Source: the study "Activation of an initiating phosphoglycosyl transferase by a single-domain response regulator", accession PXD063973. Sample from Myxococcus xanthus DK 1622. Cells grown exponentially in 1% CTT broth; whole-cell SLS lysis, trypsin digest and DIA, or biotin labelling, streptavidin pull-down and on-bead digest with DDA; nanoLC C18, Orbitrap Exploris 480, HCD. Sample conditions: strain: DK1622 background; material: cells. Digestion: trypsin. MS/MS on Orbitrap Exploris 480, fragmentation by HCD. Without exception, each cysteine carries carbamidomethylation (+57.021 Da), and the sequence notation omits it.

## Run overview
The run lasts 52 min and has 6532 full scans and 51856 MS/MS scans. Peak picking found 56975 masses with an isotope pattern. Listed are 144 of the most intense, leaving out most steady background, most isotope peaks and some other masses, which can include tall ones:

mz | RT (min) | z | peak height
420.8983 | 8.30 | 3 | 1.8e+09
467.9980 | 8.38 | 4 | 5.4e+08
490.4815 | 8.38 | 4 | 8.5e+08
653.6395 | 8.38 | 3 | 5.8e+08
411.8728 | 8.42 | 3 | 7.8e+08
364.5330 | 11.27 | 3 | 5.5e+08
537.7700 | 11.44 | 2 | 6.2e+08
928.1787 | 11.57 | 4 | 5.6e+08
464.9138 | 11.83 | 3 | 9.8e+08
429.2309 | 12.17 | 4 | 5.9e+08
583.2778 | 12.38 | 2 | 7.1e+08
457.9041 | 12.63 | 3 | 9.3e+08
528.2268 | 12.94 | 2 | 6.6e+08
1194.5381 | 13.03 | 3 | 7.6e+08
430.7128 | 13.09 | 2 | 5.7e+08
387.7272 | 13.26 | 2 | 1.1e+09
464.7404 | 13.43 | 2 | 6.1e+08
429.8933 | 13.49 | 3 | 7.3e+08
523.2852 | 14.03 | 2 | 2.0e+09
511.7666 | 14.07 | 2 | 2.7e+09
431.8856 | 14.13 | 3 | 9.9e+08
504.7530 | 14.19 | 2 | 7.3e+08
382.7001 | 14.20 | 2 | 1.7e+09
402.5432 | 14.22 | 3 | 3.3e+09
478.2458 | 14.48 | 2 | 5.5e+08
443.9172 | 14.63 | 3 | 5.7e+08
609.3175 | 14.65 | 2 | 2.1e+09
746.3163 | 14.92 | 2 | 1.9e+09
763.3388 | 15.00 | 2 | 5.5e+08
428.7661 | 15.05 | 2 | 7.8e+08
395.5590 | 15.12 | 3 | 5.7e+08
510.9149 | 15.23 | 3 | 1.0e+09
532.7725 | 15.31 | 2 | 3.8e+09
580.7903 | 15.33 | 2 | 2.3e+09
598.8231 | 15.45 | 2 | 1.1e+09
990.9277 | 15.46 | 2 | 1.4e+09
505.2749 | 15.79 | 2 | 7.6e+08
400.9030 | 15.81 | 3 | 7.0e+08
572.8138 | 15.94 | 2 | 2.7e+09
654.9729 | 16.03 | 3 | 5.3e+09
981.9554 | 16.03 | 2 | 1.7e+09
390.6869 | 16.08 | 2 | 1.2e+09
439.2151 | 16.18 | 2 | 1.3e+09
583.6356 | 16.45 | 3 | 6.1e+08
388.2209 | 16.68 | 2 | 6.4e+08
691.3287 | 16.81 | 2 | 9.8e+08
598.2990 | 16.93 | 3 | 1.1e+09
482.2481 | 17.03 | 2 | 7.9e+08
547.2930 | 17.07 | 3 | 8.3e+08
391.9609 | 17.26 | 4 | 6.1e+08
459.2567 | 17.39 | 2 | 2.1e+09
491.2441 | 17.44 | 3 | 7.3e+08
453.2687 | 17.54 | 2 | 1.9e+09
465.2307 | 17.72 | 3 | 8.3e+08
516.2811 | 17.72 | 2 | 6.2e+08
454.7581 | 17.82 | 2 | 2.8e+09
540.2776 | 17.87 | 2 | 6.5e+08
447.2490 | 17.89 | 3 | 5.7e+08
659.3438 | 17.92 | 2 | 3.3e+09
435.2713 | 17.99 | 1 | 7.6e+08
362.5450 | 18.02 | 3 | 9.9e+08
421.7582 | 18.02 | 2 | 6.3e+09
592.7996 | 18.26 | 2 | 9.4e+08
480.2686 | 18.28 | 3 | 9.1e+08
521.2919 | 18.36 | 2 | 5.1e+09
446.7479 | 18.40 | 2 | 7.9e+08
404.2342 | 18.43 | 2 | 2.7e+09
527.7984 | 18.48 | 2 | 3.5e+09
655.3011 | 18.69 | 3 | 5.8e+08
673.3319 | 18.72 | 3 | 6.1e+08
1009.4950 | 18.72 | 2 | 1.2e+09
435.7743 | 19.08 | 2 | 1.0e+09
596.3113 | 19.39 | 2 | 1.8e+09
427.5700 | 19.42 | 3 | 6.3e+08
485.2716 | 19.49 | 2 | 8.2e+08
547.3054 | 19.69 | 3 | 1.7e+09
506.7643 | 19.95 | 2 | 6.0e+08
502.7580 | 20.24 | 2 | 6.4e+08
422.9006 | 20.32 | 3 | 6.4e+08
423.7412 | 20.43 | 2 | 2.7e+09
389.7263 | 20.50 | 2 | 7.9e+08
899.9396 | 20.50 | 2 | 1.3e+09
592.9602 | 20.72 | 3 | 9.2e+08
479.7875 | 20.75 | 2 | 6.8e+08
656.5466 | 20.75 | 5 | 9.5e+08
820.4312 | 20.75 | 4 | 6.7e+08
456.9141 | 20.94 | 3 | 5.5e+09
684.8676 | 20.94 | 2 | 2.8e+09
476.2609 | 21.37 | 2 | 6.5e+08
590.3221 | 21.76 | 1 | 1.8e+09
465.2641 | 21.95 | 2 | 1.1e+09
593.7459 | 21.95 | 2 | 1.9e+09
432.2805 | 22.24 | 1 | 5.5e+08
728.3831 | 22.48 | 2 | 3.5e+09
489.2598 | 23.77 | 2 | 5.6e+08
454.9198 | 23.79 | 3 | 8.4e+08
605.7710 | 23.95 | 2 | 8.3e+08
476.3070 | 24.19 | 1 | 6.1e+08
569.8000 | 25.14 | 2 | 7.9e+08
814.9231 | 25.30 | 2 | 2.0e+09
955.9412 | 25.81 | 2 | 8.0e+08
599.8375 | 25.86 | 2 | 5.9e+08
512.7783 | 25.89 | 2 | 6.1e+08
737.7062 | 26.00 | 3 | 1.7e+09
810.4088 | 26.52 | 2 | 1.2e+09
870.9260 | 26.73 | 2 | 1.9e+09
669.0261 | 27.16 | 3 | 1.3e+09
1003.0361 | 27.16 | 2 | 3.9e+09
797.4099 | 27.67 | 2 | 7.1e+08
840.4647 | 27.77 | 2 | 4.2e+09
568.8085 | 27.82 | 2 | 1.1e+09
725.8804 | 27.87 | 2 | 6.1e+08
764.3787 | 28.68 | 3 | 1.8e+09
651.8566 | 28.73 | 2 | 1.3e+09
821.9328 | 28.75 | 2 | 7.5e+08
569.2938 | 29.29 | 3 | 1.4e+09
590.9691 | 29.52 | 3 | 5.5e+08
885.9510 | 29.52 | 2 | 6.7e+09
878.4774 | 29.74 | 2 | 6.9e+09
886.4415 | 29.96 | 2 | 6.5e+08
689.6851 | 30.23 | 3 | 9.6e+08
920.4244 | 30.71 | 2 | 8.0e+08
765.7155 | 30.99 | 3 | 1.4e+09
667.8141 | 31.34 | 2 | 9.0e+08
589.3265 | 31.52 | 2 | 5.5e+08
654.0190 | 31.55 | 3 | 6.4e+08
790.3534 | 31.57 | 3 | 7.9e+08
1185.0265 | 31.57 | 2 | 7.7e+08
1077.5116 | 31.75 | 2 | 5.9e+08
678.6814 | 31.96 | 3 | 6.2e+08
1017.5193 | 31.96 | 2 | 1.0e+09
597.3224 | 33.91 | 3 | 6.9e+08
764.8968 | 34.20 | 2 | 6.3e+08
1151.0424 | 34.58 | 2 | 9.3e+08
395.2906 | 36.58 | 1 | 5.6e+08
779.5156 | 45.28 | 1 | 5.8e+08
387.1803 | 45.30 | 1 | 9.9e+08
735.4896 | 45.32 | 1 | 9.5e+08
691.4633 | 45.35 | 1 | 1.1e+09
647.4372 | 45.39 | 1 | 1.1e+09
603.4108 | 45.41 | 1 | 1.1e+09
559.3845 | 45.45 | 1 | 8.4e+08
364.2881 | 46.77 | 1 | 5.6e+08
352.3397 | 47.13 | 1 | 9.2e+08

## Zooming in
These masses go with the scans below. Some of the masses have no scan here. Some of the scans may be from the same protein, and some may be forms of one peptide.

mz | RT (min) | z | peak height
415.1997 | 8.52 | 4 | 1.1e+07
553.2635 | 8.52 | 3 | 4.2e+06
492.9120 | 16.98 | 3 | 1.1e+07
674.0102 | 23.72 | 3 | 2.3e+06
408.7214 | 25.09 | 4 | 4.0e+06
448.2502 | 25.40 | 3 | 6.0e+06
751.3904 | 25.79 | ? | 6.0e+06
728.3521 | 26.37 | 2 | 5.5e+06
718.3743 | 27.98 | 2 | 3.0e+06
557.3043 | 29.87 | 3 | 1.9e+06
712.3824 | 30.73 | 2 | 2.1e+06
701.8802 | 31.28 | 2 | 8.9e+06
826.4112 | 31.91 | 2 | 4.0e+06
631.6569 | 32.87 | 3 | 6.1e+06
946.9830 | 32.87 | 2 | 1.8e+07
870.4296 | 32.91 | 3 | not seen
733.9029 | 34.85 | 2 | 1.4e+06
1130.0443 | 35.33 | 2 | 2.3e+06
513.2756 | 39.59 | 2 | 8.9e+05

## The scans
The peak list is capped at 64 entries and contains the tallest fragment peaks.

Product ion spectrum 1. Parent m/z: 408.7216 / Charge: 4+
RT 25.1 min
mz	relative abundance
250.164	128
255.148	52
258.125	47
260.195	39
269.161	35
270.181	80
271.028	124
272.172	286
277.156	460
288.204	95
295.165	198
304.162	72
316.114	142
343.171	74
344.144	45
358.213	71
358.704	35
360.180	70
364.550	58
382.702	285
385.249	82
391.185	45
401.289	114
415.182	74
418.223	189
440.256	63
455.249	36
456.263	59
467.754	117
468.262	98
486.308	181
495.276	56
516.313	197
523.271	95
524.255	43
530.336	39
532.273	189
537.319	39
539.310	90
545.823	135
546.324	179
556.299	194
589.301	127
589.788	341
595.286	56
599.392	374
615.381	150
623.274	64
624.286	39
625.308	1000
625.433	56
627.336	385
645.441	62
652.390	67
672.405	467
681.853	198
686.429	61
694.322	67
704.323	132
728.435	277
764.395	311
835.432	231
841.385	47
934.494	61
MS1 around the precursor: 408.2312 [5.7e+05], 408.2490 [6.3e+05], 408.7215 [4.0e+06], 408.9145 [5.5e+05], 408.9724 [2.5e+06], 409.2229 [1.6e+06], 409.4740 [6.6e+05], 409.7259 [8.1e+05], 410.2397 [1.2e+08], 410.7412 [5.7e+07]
Possible peptides:
- AVVIADEVAHAFHPR 99%
Source protein: Uncharacterized protein (MXAN_7233, Q1CW77)
Assignments: y2 272.172; y4 556.299; y5 627.336; y6 764.395; y6++ 382.702; y7 835.432; y7++ 418.223; y8 934.494; y8++ 467.754; y9++ 532.273; y10++ 589.788; y11++ 625.308; y12++ 681.853; b3 270.181; y2-NH3 255.148; y9-H2O++ 523.271; ADE internal 316.114; DEV internal 344.144; ADEV internal 415.182

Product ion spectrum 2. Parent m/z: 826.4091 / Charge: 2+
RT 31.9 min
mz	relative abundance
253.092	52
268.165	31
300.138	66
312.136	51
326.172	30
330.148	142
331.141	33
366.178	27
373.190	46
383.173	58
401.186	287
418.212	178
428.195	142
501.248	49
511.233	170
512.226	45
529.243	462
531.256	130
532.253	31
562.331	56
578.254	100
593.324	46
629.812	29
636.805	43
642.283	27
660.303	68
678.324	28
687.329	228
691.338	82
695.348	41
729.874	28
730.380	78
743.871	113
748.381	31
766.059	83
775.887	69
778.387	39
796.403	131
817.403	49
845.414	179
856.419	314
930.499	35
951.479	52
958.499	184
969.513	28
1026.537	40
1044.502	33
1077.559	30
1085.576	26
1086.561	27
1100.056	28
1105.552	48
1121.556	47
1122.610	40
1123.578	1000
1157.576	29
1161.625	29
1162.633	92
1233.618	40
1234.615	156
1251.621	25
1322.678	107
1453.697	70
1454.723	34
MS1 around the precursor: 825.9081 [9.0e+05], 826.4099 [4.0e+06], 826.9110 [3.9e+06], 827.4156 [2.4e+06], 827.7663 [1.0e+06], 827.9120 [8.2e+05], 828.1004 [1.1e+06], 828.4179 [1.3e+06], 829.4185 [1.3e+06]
Possible peptides:
- TPMAQPGLPVEHDLF 99%
Source protein: Myo-inositol-1-phosphate synthase (MXAN_0452, Q1DF51)
Assignments: y4 531.256; y5 660.303; y7 856.419; y8 969.513; y10 1123.578; y12 1322.678; y14++ 775.887; b3 330.148; b4 401.186; b5 529.243; b8 796.403; b11 1121.556; b12++ 629.812; b13++ 687.329; b14++ 743.871; y5-H2O 642.283; y11-H2O 1233.618; y11-NH3 1234.615; b3-H2O 312.136; b4-H2O 383.173; b5-H2O 511.233; b8-H2O 778.387; b13-H2O++ 678.324; a4 373.190; a5 501.248; precursor-H2O++ 817.403; HD internal 253.092; PGL internal 268.165; PMA internal 300.138; PVE internal 326.172; MAQ internal 331.141; VEH internal 366.178; PMAQ internal 428.195; PVEHD internal 578.254; PVEHDL internal 691.338

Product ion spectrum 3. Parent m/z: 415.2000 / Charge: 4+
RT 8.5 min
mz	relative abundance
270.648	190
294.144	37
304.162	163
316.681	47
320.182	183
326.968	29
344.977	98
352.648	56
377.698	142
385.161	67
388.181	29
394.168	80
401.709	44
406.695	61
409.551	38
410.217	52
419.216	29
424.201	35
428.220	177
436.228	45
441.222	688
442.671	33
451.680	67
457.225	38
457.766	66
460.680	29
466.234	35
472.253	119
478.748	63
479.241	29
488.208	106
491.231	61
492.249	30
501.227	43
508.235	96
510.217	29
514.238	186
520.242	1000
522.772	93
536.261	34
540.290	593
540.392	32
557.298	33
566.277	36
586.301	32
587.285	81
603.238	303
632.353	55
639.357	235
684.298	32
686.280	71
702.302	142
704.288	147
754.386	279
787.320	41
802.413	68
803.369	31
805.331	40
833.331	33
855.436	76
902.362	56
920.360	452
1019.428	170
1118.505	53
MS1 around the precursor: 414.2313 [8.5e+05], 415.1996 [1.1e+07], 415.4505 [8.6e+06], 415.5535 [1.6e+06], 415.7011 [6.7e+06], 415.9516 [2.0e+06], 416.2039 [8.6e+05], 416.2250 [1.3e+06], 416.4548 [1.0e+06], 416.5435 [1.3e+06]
Possible peptides:
- VSREDDTTDVVHER 99%
Source protein: Uncharacterized protein (MXAN_7233, Q1CW77)
Assignments: y2 304.162; y3 441.222; y4 540.290; y4++ 270.648; y5 639.357; y5++ 320.182; y6 754.386; y6++ 377.698; y7 855.436; y7++ 428.220; y8++ 478.748; y9++ 536.261; y12+++ 491.231; y13+++ 520.242; b4 472.253; b5 587.285; b5++ 294.144; b6 702.302; b9 1019.428; b9++ 510.217; b10 1118.505; y3-NH3 424.201; y7-H2O++ 419.216; b6-H2O 684.298; SRED internal 488.208

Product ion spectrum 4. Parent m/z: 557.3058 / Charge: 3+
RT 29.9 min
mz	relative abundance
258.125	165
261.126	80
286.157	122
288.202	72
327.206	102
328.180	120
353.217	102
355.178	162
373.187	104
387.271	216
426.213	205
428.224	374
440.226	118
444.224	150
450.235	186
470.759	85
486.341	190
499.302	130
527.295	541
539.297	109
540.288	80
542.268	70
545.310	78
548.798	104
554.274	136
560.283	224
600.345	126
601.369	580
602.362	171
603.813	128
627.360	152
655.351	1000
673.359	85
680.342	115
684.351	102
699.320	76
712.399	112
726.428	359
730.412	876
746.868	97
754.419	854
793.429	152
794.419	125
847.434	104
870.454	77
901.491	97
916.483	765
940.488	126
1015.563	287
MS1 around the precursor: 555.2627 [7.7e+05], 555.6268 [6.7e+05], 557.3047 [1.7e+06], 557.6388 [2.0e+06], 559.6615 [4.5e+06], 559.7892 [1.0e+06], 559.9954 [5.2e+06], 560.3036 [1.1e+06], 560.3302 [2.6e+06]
Possible peptides:
- RAEAVQVWEDVLVR 99%
Source protein: Tetratricopeptide repeat protein (MXAN_2000, Q1DAT8)
Assignments: y3 387.271; y4 486.341; y5 601.369; y6 730.412; y7 916.483; y8 1015.563; b4 428.224; b5 527.295; b6 655.351; b6++ 328.180; b7 754.419; b8 940.488; b8++ 470.759; y6-H2O 712.399; y7-NH3++ 450.235; a5 499.302; a6 627.360; a7 726.428; VW internal 286.157; VQV internal 327.206

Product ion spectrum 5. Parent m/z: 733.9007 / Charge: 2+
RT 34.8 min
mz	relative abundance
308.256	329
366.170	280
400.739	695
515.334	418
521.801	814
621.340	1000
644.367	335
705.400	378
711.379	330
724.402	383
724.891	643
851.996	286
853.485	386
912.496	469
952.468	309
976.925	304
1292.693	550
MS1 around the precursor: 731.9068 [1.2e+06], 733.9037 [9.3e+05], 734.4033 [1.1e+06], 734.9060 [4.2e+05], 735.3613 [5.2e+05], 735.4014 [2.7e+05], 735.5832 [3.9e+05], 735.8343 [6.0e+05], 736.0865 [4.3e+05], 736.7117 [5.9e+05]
Possible peptides: none found

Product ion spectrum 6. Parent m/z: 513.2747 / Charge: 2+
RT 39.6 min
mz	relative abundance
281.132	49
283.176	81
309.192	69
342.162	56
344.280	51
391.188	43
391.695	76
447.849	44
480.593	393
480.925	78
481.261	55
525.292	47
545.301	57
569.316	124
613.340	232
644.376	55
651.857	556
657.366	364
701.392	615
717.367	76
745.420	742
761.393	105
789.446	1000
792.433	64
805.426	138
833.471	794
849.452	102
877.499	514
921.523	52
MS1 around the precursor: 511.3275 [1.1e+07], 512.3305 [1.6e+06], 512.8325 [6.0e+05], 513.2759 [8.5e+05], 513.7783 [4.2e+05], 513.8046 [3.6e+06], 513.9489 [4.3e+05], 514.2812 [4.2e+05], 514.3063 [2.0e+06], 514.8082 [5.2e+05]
Possible peptides: not identified

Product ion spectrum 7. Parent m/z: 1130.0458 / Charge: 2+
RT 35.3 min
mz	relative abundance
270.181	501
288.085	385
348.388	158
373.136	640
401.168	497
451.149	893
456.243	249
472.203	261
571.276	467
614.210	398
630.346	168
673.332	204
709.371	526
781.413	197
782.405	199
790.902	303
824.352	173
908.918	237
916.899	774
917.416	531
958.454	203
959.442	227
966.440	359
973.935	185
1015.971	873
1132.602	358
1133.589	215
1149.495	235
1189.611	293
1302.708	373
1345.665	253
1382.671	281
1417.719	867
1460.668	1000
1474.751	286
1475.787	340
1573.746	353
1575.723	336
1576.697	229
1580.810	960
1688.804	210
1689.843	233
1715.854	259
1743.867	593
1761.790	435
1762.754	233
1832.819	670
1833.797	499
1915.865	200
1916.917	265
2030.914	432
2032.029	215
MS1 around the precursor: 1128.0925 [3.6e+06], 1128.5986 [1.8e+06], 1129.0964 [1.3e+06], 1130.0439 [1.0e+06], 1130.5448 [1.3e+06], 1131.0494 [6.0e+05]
Possible peptides:
- VVAGEDPITHLGLDYYGDDLP 99%
Source protein: Myo-inositol-1-phosphate synthase (MXAN_0452, Q1DF51)
Assignments: y15 1688.804; b3 270.181; b5 456.243; b6 571.276; b8 781.413; b11 1132.602; b12 1189.611; b13 1302.708; b14 1417.719; b14++ 709.371; b15 1580.810; b15++ 790.902; b16 1743.867; b18++ 958.454; b19 2030.914; b19++ 1015.971; y7-H2O 824.352; y13-H2O 1460.668; y14-H2O 1573.746; a16 1715.854; GDD internal 288.085; AGED internal 373.136; GDDL internal 401.168; YGDD internal 451.149

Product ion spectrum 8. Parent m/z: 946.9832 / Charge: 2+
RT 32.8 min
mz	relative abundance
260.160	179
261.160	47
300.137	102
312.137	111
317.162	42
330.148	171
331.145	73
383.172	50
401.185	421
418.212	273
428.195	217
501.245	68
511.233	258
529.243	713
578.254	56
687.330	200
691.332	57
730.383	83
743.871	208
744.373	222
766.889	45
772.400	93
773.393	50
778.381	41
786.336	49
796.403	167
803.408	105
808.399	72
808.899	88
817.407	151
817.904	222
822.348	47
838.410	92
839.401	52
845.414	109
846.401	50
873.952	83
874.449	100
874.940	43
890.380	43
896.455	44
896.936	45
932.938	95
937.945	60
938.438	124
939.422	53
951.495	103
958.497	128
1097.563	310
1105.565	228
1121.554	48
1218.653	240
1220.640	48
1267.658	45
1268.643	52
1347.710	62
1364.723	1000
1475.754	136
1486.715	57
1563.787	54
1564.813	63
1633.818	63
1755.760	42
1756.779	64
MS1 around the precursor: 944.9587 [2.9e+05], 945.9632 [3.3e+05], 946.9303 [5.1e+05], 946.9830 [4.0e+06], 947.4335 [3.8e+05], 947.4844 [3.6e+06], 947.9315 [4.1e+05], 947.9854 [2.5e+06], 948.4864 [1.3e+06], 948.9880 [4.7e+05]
Against scan 2, the neutral mass is about 241.15 Da heavier. Shared peaks include scan 2's b3, b4, b5, b8, b11, b13++ and b14++. Shifted by that mass, divided by the ion's charge: that scan's y4 to 772.400 (y6 here), y7 to 1097.563 (y9 here), y10 to 1364.723 (y12 here), y14++ to 896.455 (y16++ here).
Possible peptides:
- TPMAQPGLPVEHDLFIQ 99%
Source protein: Myo-inositol-1-phosphate synthase (MXAN_0452, Q1DF51)
Assignments: y2 260.160; y6 772.400; y9 1097.563; y11 1267.658; y12 1364.723; y16++ 896.455; b3 330.148; b4 401.185; b5 529.243; b8 796.403; b11 1121.554; b13++ 687.330; b14 1486.715; b14++ 743.871; b15 1633.818; b15++ 817.407; b16++ 873.952; y12-NH3 1347.710; y13-NH3 1475.754; b3-H2O 312.137; b4-H2O 383.172; b5-H2O 511.233; b8-H2O 778.381; b15-H2O++ 808.399; b15-NH3++ 808.899; LF internal 261.160; PMA internal 300.137; MAQ internal 331.145; PMAQ internal 428.195; PVEHD internal 578.254; b14++ 13C 744.373; b15++ 13C 817.904; b16++ 13C 874.449

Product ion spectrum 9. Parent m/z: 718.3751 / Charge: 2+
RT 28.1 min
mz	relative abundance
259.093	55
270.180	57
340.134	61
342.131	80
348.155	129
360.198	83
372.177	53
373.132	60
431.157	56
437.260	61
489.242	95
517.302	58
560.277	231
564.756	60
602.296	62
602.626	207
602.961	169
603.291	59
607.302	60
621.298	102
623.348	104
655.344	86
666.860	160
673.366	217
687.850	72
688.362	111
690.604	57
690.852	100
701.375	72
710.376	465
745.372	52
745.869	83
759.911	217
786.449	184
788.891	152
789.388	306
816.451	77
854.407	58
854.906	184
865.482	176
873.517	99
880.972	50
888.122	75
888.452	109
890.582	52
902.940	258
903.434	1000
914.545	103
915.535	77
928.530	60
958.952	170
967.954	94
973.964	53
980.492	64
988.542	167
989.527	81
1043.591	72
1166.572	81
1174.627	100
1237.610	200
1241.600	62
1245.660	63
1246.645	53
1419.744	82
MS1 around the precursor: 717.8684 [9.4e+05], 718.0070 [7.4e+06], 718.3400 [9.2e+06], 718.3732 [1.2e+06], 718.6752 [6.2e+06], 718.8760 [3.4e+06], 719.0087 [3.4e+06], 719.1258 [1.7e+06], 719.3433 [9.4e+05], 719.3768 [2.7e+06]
Possible peptides:
- VVAGEDPITHLGLD 90%
Source protein: Myo-inositol-1-phosphate synthase (MXAN_0452, Q1DF51)
Assignments: y6 655.344; y8 865.482; y11 1166.572; y12 1237.610; b3 270.180

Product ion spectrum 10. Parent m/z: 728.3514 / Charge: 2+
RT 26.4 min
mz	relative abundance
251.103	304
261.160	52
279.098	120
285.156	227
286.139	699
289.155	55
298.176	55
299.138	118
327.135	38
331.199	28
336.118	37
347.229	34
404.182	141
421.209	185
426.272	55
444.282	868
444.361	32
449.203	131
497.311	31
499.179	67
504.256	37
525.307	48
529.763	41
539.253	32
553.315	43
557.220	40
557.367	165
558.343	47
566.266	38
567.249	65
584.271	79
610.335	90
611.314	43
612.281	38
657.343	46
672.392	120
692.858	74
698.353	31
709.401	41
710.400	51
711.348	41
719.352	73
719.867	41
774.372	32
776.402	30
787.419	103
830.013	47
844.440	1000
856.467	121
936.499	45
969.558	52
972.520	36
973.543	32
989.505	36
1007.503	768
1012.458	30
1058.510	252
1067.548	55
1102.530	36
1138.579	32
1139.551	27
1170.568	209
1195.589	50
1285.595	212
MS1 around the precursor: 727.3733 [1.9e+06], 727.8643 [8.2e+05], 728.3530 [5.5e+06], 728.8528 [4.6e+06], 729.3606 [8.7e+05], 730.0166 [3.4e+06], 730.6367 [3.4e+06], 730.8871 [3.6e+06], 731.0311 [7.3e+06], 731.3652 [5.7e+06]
Possible peptides:
- GLDYYGDDLPLSK 99%
Source protein: Myo-inositol-1-phosphate synthase (MXAN_0452, Q1DF51)
Assignments: y3 347.229; y4 444.282; y5 557.367; y6 672.392; y7 787.419; y8 844.440; y9 1007.503; y9++ 504.256; y10 1170.568; y11 1285.595; b3 286.139; b4 449.203; y4-H2O 426.272; a4 421.209; precursor-H2O++ 719.352; DY-CO internal 251.103; DY internal 279.098; PLS internal 298.176; YY-CO internal 299.138; YY internal 327.135; YGD internal 336.118; DYYG internal 499.179

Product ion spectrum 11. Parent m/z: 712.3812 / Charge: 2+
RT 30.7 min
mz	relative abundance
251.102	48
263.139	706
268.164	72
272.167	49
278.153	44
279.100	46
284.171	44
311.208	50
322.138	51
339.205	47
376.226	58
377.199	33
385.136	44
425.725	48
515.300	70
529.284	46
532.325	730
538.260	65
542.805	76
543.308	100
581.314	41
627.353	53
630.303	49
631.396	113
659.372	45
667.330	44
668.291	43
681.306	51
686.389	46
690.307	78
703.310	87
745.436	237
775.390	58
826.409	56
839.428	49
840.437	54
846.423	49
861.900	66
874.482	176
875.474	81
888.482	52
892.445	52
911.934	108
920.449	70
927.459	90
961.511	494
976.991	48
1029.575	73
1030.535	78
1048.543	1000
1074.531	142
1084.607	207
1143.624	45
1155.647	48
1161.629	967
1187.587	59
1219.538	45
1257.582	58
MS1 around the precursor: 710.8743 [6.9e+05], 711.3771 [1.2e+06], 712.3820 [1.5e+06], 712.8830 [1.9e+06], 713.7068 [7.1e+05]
Possible peptides:
- YVLSSENVPFLR 99%
Source protein: Uncharacterized protein (MXAN_7233, Q1CW77)
Assignments: y4 532.325; y5 631.396; y6 745.436; y7 874.482; y8 961.511; y9 1048.543; y10 1161.629; y10++ 581.314; b2 263.139; b3 376.226; b8 892.445; y4-NH3 515.300; y9-H2O 1030.535; y10-H2O 1143.624
Looks chimeric with: LGPAPVISLADVDR (2+, m/z 711.90): b3 268.164; b4 339.205; y7 775.390; y8 888.482; y10 1084.607

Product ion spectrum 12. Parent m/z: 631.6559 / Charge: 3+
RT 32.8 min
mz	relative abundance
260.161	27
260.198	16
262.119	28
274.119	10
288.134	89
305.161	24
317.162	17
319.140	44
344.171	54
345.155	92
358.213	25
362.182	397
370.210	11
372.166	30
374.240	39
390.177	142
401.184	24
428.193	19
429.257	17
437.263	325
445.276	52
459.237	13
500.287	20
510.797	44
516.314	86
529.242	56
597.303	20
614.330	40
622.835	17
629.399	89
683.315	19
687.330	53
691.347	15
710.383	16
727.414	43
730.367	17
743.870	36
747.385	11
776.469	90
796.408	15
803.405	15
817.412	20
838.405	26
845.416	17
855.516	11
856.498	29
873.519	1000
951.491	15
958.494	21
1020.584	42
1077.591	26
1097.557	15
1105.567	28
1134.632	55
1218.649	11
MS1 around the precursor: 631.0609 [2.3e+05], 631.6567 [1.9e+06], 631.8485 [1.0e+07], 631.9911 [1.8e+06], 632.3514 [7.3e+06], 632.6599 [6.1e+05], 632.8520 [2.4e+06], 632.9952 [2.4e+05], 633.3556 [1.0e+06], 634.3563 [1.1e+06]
The same neutral mass as scan 8, at another charge and at about the same time. Recurring here: that scan's b4, b5, b8, b13++, b14++, b15++, y2 and y9.
Possible peptides:
- TPMAQPGLPVEHDLFIQ 75%
Source protein: Myo-inositol-1-phosphate synthase (MXAN_0452, Q1DF51), if the peptide is right
Assignments: y2 260.161; y9 1097.557; b4 401.184; b5 529.242; b7 683.315; b8 796.408; b13++ 687.330; b14++ 743.870; b15++ 817.412; y10-NH3++ 597.303

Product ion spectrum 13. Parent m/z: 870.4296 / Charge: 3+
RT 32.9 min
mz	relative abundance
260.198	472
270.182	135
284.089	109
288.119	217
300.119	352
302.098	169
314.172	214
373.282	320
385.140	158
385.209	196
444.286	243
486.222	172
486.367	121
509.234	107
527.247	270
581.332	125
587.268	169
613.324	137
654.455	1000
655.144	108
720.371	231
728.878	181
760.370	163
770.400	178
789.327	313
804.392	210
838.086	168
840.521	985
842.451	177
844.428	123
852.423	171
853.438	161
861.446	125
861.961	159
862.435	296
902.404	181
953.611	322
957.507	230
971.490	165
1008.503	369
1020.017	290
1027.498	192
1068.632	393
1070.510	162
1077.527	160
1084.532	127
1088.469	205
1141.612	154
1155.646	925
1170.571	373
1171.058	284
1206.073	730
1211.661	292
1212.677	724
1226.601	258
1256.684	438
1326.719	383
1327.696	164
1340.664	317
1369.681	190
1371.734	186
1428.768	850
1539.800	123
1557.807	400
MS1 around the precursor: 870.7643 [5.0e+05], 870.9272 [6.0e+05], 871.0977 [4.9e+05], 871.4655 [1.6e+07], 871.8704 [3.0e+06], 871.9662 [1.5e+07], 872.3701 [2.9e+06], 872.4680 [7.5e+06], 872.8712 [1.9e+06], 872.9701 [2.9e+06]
Possible peptides:
- VVAGEDPITHLGLDYYGDDLPLSK + a sodium ion in place of a proton (+21.982 Da) (site open) 40%
Source protein: Myo-inositol-1-phosphate synthase (MXAN_0452, Q1DF51), if the peptide is right
Assignments: y4 444.286; y8 844.428; y10 1170.571; y17++ 971.490; y18++ 1020.017; y19++ 1077.527; y22++ 1206.073; y22+++ 804.392; b3 270.182; b14++ 720.371; y7-NH3 770.400; y7-H2O++ 385.209

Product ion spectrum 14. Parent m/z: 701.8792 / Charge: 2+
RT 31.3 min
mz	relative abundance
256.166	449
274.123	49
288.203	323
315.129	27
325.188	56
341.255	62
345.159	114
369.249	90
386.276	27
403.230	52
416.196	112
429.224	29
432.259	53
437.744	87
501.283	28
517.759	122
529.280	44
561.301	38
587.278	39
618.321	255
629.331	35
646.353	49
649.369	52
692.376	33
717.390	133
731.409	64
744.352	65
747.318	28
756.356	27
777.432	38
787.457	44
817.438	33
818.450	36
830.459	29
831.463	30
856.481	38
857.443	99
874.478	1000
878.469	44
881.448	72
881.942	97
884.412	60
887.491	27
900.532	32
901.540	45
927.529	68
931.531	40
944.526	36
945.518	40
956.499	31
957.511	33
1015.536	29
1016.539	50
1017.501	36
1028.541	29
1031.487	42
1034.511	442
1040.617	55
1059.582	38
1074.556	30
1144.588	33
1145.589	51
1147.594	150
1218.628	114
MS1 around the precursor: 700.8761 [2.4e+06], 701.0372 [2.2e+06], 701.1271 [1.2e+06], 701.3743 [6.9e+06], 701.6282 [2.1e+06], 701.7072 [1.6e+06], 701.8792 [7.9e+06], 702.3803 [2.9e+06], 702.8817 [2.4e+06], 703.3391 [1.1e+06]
Possible peptides:
- ALALCPQFVDIR 99%
Source protein: Tetratricopeptide repeat protein (MXAN_2000, Q1DAT8)
Assignments: y2 288.203; y3 403.230; y5 649.369; y6 777.432; y7 874.478; y7++ 437.744; y8 1034.511; y8++ 517.759; y9 1147.594; y10 1218.628; b3 256.166; b4 369.249; b5 529.280; a4 341.255; a5 501.283; LC internal 274.123; ALC internal 345.159
Looks chimeric with: KAETDAQLVAENIATQLER (3+, m/z 700.70): y5 646.353; y6 717.390; b7 744.352; b8 857.443; b9 956.499

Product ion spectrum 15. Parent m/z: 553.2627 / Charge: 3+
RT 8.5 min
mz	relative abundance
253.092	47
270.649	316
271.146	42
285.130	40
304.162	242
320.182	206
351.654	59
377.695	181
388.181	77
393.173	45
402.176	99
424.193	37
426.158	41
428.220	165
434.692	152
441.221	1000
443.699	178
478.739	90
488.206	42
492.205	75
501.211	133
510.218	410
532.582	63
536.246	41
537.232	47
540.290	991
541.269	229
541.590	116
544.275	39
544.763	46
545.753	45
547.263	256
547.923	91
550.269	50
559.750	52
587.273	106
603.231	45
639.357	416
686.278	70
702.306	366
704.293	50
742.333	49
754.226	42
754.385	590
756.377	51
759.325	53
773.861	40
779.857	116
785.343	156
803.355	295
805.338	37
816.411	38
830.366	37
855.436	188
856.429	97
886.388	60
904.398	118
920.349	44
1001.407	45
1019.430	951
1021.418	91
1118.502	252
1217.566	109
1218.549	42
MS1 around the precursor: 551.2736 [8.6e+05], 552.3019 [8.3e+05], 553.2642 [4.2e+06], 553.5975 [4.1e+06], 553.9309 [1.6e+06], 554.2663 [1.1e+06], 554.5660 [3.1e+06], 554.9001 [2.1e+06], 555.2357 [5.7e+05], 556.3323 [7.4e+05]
The same neutral mass as scan 3, at another charge and at about the same time. Recurring here: scan 3's y4++, y5, y5++, y6, y6++, y7, y7++ and y8++.
Possible peptides:
- VSREDDTTDVVHER 99%
Source protein: Uncharacterized protein (MXAN_7233, Q1CW77)
Assignments: y2 304.162; y3 441.221; y4 540.290; y4++ 270.649; y5 639.357; y5++ 320.182; y6 754.385; y6++ 377.695; y7 855.436; y7++ 428.220; y8++ 478.739; y13++ 779.857; b5 587.273; b6 702.306; b6++ 351.654; b7 803.355; b7++ 402.176; b8 904.398; b9 1019.430; b9++ 510.218; b10 1118.502; b10++ 559.750; b11 1217.566; b13++ 742.333; y3-NH3 424.193; b7-H2O 785.343; b7-H2O++ 393.173; b8-H2O 886.388; b8-H2O++ 443.699; b9-H2O 1001.407; b9-H2O++ 501.211; precursor-H2O+++ 547.263

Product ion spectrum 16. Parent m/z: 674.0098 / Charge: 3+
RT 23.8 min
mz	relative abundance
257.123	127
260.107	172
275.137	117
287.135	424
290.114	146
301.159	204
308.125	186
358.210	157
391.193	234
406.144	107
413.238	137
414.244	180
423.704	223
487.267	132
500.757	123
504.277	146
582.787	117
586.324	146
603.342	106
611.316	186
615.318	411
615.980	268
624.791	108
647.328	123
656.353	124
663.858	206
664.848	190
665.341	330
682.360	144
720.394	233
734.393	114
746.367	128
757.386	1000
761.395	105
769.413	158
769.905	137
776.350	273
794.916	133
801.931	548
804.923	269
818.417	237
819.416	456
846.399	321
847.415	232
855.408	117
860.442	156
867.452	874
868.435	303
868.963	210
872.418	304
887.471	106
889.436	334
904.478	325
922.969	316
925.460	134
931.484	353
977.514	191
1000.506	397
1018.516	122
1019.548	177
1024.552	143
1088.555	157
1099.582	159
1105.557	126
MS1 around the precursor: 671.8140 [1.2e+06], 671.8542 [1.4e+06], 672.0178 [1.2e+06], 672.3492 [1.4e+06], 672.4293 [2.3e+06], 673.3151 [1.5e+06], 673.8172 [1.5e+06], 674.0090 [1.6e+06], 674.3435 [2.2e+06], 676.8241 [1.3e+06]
Possible peptides:
- SAQMYLNLVKDPGKAEQAG 99%
Source protein: Tetratricopeptide repeat protein (MXAN_2000, Q1DAT8)
Assignments: y3 275.137; y8 757.386; y9 872.418; y10 1000.506; y10++ 500.757; y11 1099.582; y13++ 663.858; y14++ 720.394; y15++ 801.931; y16++ 867.452; y17++ 931.484; b3 287.135; y3-H2O 257.123; y17-NH3++ 922.969; PGKAEQ internal 611.316

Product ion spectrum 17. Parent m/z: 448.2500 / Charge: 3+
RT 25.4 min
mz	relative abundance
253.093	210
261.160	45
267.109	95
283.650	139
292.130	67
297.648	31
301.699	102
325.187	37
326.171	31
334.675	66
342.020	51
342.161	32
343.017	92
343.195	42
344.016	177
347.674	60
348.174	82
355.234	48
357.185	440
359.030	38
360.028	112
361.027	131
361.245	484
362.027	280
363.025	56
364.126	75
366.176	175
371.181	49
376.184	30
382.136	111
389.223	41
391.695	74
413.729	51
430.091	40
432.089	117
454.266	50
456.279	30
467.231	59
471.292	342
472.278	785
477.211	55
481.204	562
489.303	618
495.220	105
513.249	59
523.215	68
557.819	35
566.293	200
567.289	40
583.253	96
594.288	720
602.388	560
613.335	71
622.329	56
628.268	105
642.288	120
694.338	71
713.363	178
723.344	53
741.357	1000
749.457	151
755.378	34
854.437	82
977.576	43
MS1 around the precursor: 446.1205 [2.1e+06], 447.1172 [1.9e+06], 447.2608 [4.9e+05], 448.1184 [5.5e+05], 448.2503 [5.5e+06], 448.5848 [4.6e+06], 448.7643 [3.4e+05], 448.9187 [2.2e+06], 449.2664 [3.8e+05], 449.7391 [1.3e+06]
Possible peptides:
- VEHDLFIQLTK 99%
Source protein: Myo-inositol-1-phosphate synthase (MXAN_0452, Q1DF51)
Assignments: y3 361.245; y4 489.303; y5 602.388; y5++ 301.699; y6 749.457; y8 977.576; y9++ 557.819; b3 366.176; b4 481.204; b5 594.288; b5++ 297.648; b6 741.357; b6++ 371.181; b7 854.437; y4-H2O 471.292; y4-NH3 472.278; y10-H2O++ 613.335; b6-H2O 723.344; a5 566.293; a6 713.363; HD internal 253.093; LF internal 261.160; EH internal 267.109; QLT-H2O internal 325.187; QLT internal 343.195; IQL internal 355.234; EHD-H2O internal 364.126; DLF internal 376.184; EHD internal 382.136; IQLT internal 456.279; EHDL internal 495.220; HDLF internal 513.249

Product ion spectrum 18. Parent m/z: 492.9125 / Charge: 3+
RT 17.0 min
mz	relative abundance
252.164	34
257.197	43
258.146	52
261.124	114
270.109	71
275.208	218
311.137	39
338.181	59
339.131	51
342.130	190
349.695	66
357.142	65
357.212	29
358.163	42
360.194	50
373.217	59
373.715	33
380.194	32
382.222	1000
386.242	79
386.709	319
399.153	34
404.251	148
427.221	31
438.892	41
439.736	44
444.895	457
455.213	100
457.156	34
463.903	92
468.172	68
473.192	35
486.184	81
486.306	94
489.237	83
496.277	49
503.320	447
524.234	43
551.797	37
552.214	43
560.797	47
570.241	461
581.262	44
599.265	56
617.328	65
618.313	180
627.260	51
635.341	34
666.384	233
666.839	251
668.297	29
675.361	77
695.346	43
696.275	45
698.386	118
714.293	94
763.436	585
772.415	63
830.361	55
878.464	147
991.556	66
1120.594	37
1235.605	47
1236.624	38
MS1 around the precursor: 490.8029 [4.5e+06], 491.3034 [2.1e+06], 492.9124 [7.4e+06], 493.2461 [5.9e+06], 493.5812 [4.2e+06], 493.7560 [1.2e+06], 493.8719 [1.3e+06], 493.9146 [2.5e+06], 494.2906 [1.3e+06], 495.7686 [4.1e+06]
Possible peptides:
- SGPDELDPYVEKK 99%
Source protein: Tetratricopeptide repeat protein (MXAN_2000, Q1DAT8)
Assignments: y2 275.208; y3 404.251; y4 503.320; y4++ 252.164; y5 666.384; y6 763.436; y6++ 382.222; y7 878.464; y7++ 439.736; y8 991.556; y8++ 496.277; y9 1120.594; y9++ 560.797; y10 1235.605; y10++ 618.313; y11++ 666.839; y11+++ 444.895; y12++ 695.346; y12+++ 463.903; b4 357.142; b5 486.184; b6 599.265; b7 714.293; y2-H2O 257.197; y3-H2O 386.242; y6-H2O++ 373.217; y9-H2O++ 551.797; b4-H2O 339.131; b5-H2O 468.172; b6-H2O 581.262; b7-H2O 696.275; EK internal 258.146; PY internal 261.124; GPD internal 270.109; PDE internal 342.130; VEK internal 357.212; DEL internal 358.163; PYV internal 360.194; GPDE internal 399.153; PDEL internal 455.213; DELD internal 473.192; LDPY internal 489.237; PDELD internal 570.241; PYVEK internal 617.328

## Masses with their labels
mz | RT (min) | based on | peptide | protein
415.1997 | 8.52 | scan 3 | VSREDDTTDVVHER | Uncharacterized protein (Q1CW77)
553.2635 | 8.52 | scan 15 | VSREDDTTDVVHER | Uncharacterized protein (Q1CW77)
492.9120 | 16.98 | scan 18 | SGPDELDPYVEKK | Tetratricopeptide repeat protein (Q1DAT8)
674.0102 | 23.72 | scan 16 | SAQMYLNLVKDPGKAEQAG | Tetratricopeptide repeat protein (Q1DAT8)
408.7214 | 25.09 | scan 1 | AVVIADEVAHAFHPR | Uncharacterized protein (Q1CW77)
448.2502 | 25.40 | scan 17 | VEHDLFIQLTK | Myo-inositol-1-phosphate synthase (Q1DF51)
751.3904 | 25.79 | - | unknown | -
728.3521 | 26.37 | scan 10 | GLDYYGDDLPLSK | Myo-inositol-1-phosphate synthase (Q1DF51)
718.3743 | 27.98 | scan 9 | VVAGEDPITHLGLD | Myo-inositol-1-phosphate synthase (Q1DF51)
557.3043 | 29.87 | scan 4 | RAEAVQVWEDVLVR | Tetratricopeptide repeat protein (Q1DAT8)
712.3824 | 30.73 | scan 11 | YVLSSENVPFLR | Uncharacterized protein (Q1CW77)
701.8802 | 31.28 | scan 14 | ALALCPQFVDIR | Tetratricopeptide repeat protein (Q1DAT8)
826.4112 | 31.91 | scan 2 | TPMAQPGLPVEHDLF | Myo-inositol-1-phosphate synthase (Q1DF51)
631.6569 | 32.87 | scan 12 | TPMAQPGLPVEHDLFIQ (uncertain) | Myo-inositol-1-phosphate synthase (Q1DF51), if the peptide is right
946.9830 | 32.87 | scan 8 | TPMAQPGLPVEHDLFIQ | Myo-inositol-1-phosphate synthase (Q1DF51)
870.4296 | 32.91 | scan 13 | VVAGEDPITHLGLDYYGDDLPLSK plus a sodium ion in place of a proton (+21.982 Da), site not determined (only a guess) | Myo-inositol-1-phosphate synthase (Q1DF51), if the peptide is right
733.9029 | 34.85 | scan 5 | unknown | -
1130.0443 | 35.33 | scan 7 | VVAGEDPITHLGLDYYGDDLP | Myo-inositol-1-phosphate synthase (Q1DF51)
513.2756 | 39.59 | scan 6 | unknown | -

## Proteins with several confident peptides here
- Scans 1, 3, 11 and 15: 3 peptides of Uncharacterized protein (MXAN_7233, Q1CW77). These scans cover residues 191-204, 307-318 and 388-402 of its 487 residues.
- Scans 2, 7, 8, 9, 10 and 17: 6 peptides of Myo-inositol-1-phosphate synthase (MXAN_0452, Q1DF51). These scans cover residues 395-414 and 421-444 of its 444 residues. Scans 12 and 13 may belong here too.
- Scans 4, 14, 16 and 18: 4 peptides of Tetratricopeptide repeat protein (MXAN_2000, Q1DAT8). These scans cover residues 105-117, 145-156, 203-216 and 222-240 of its 240 residues.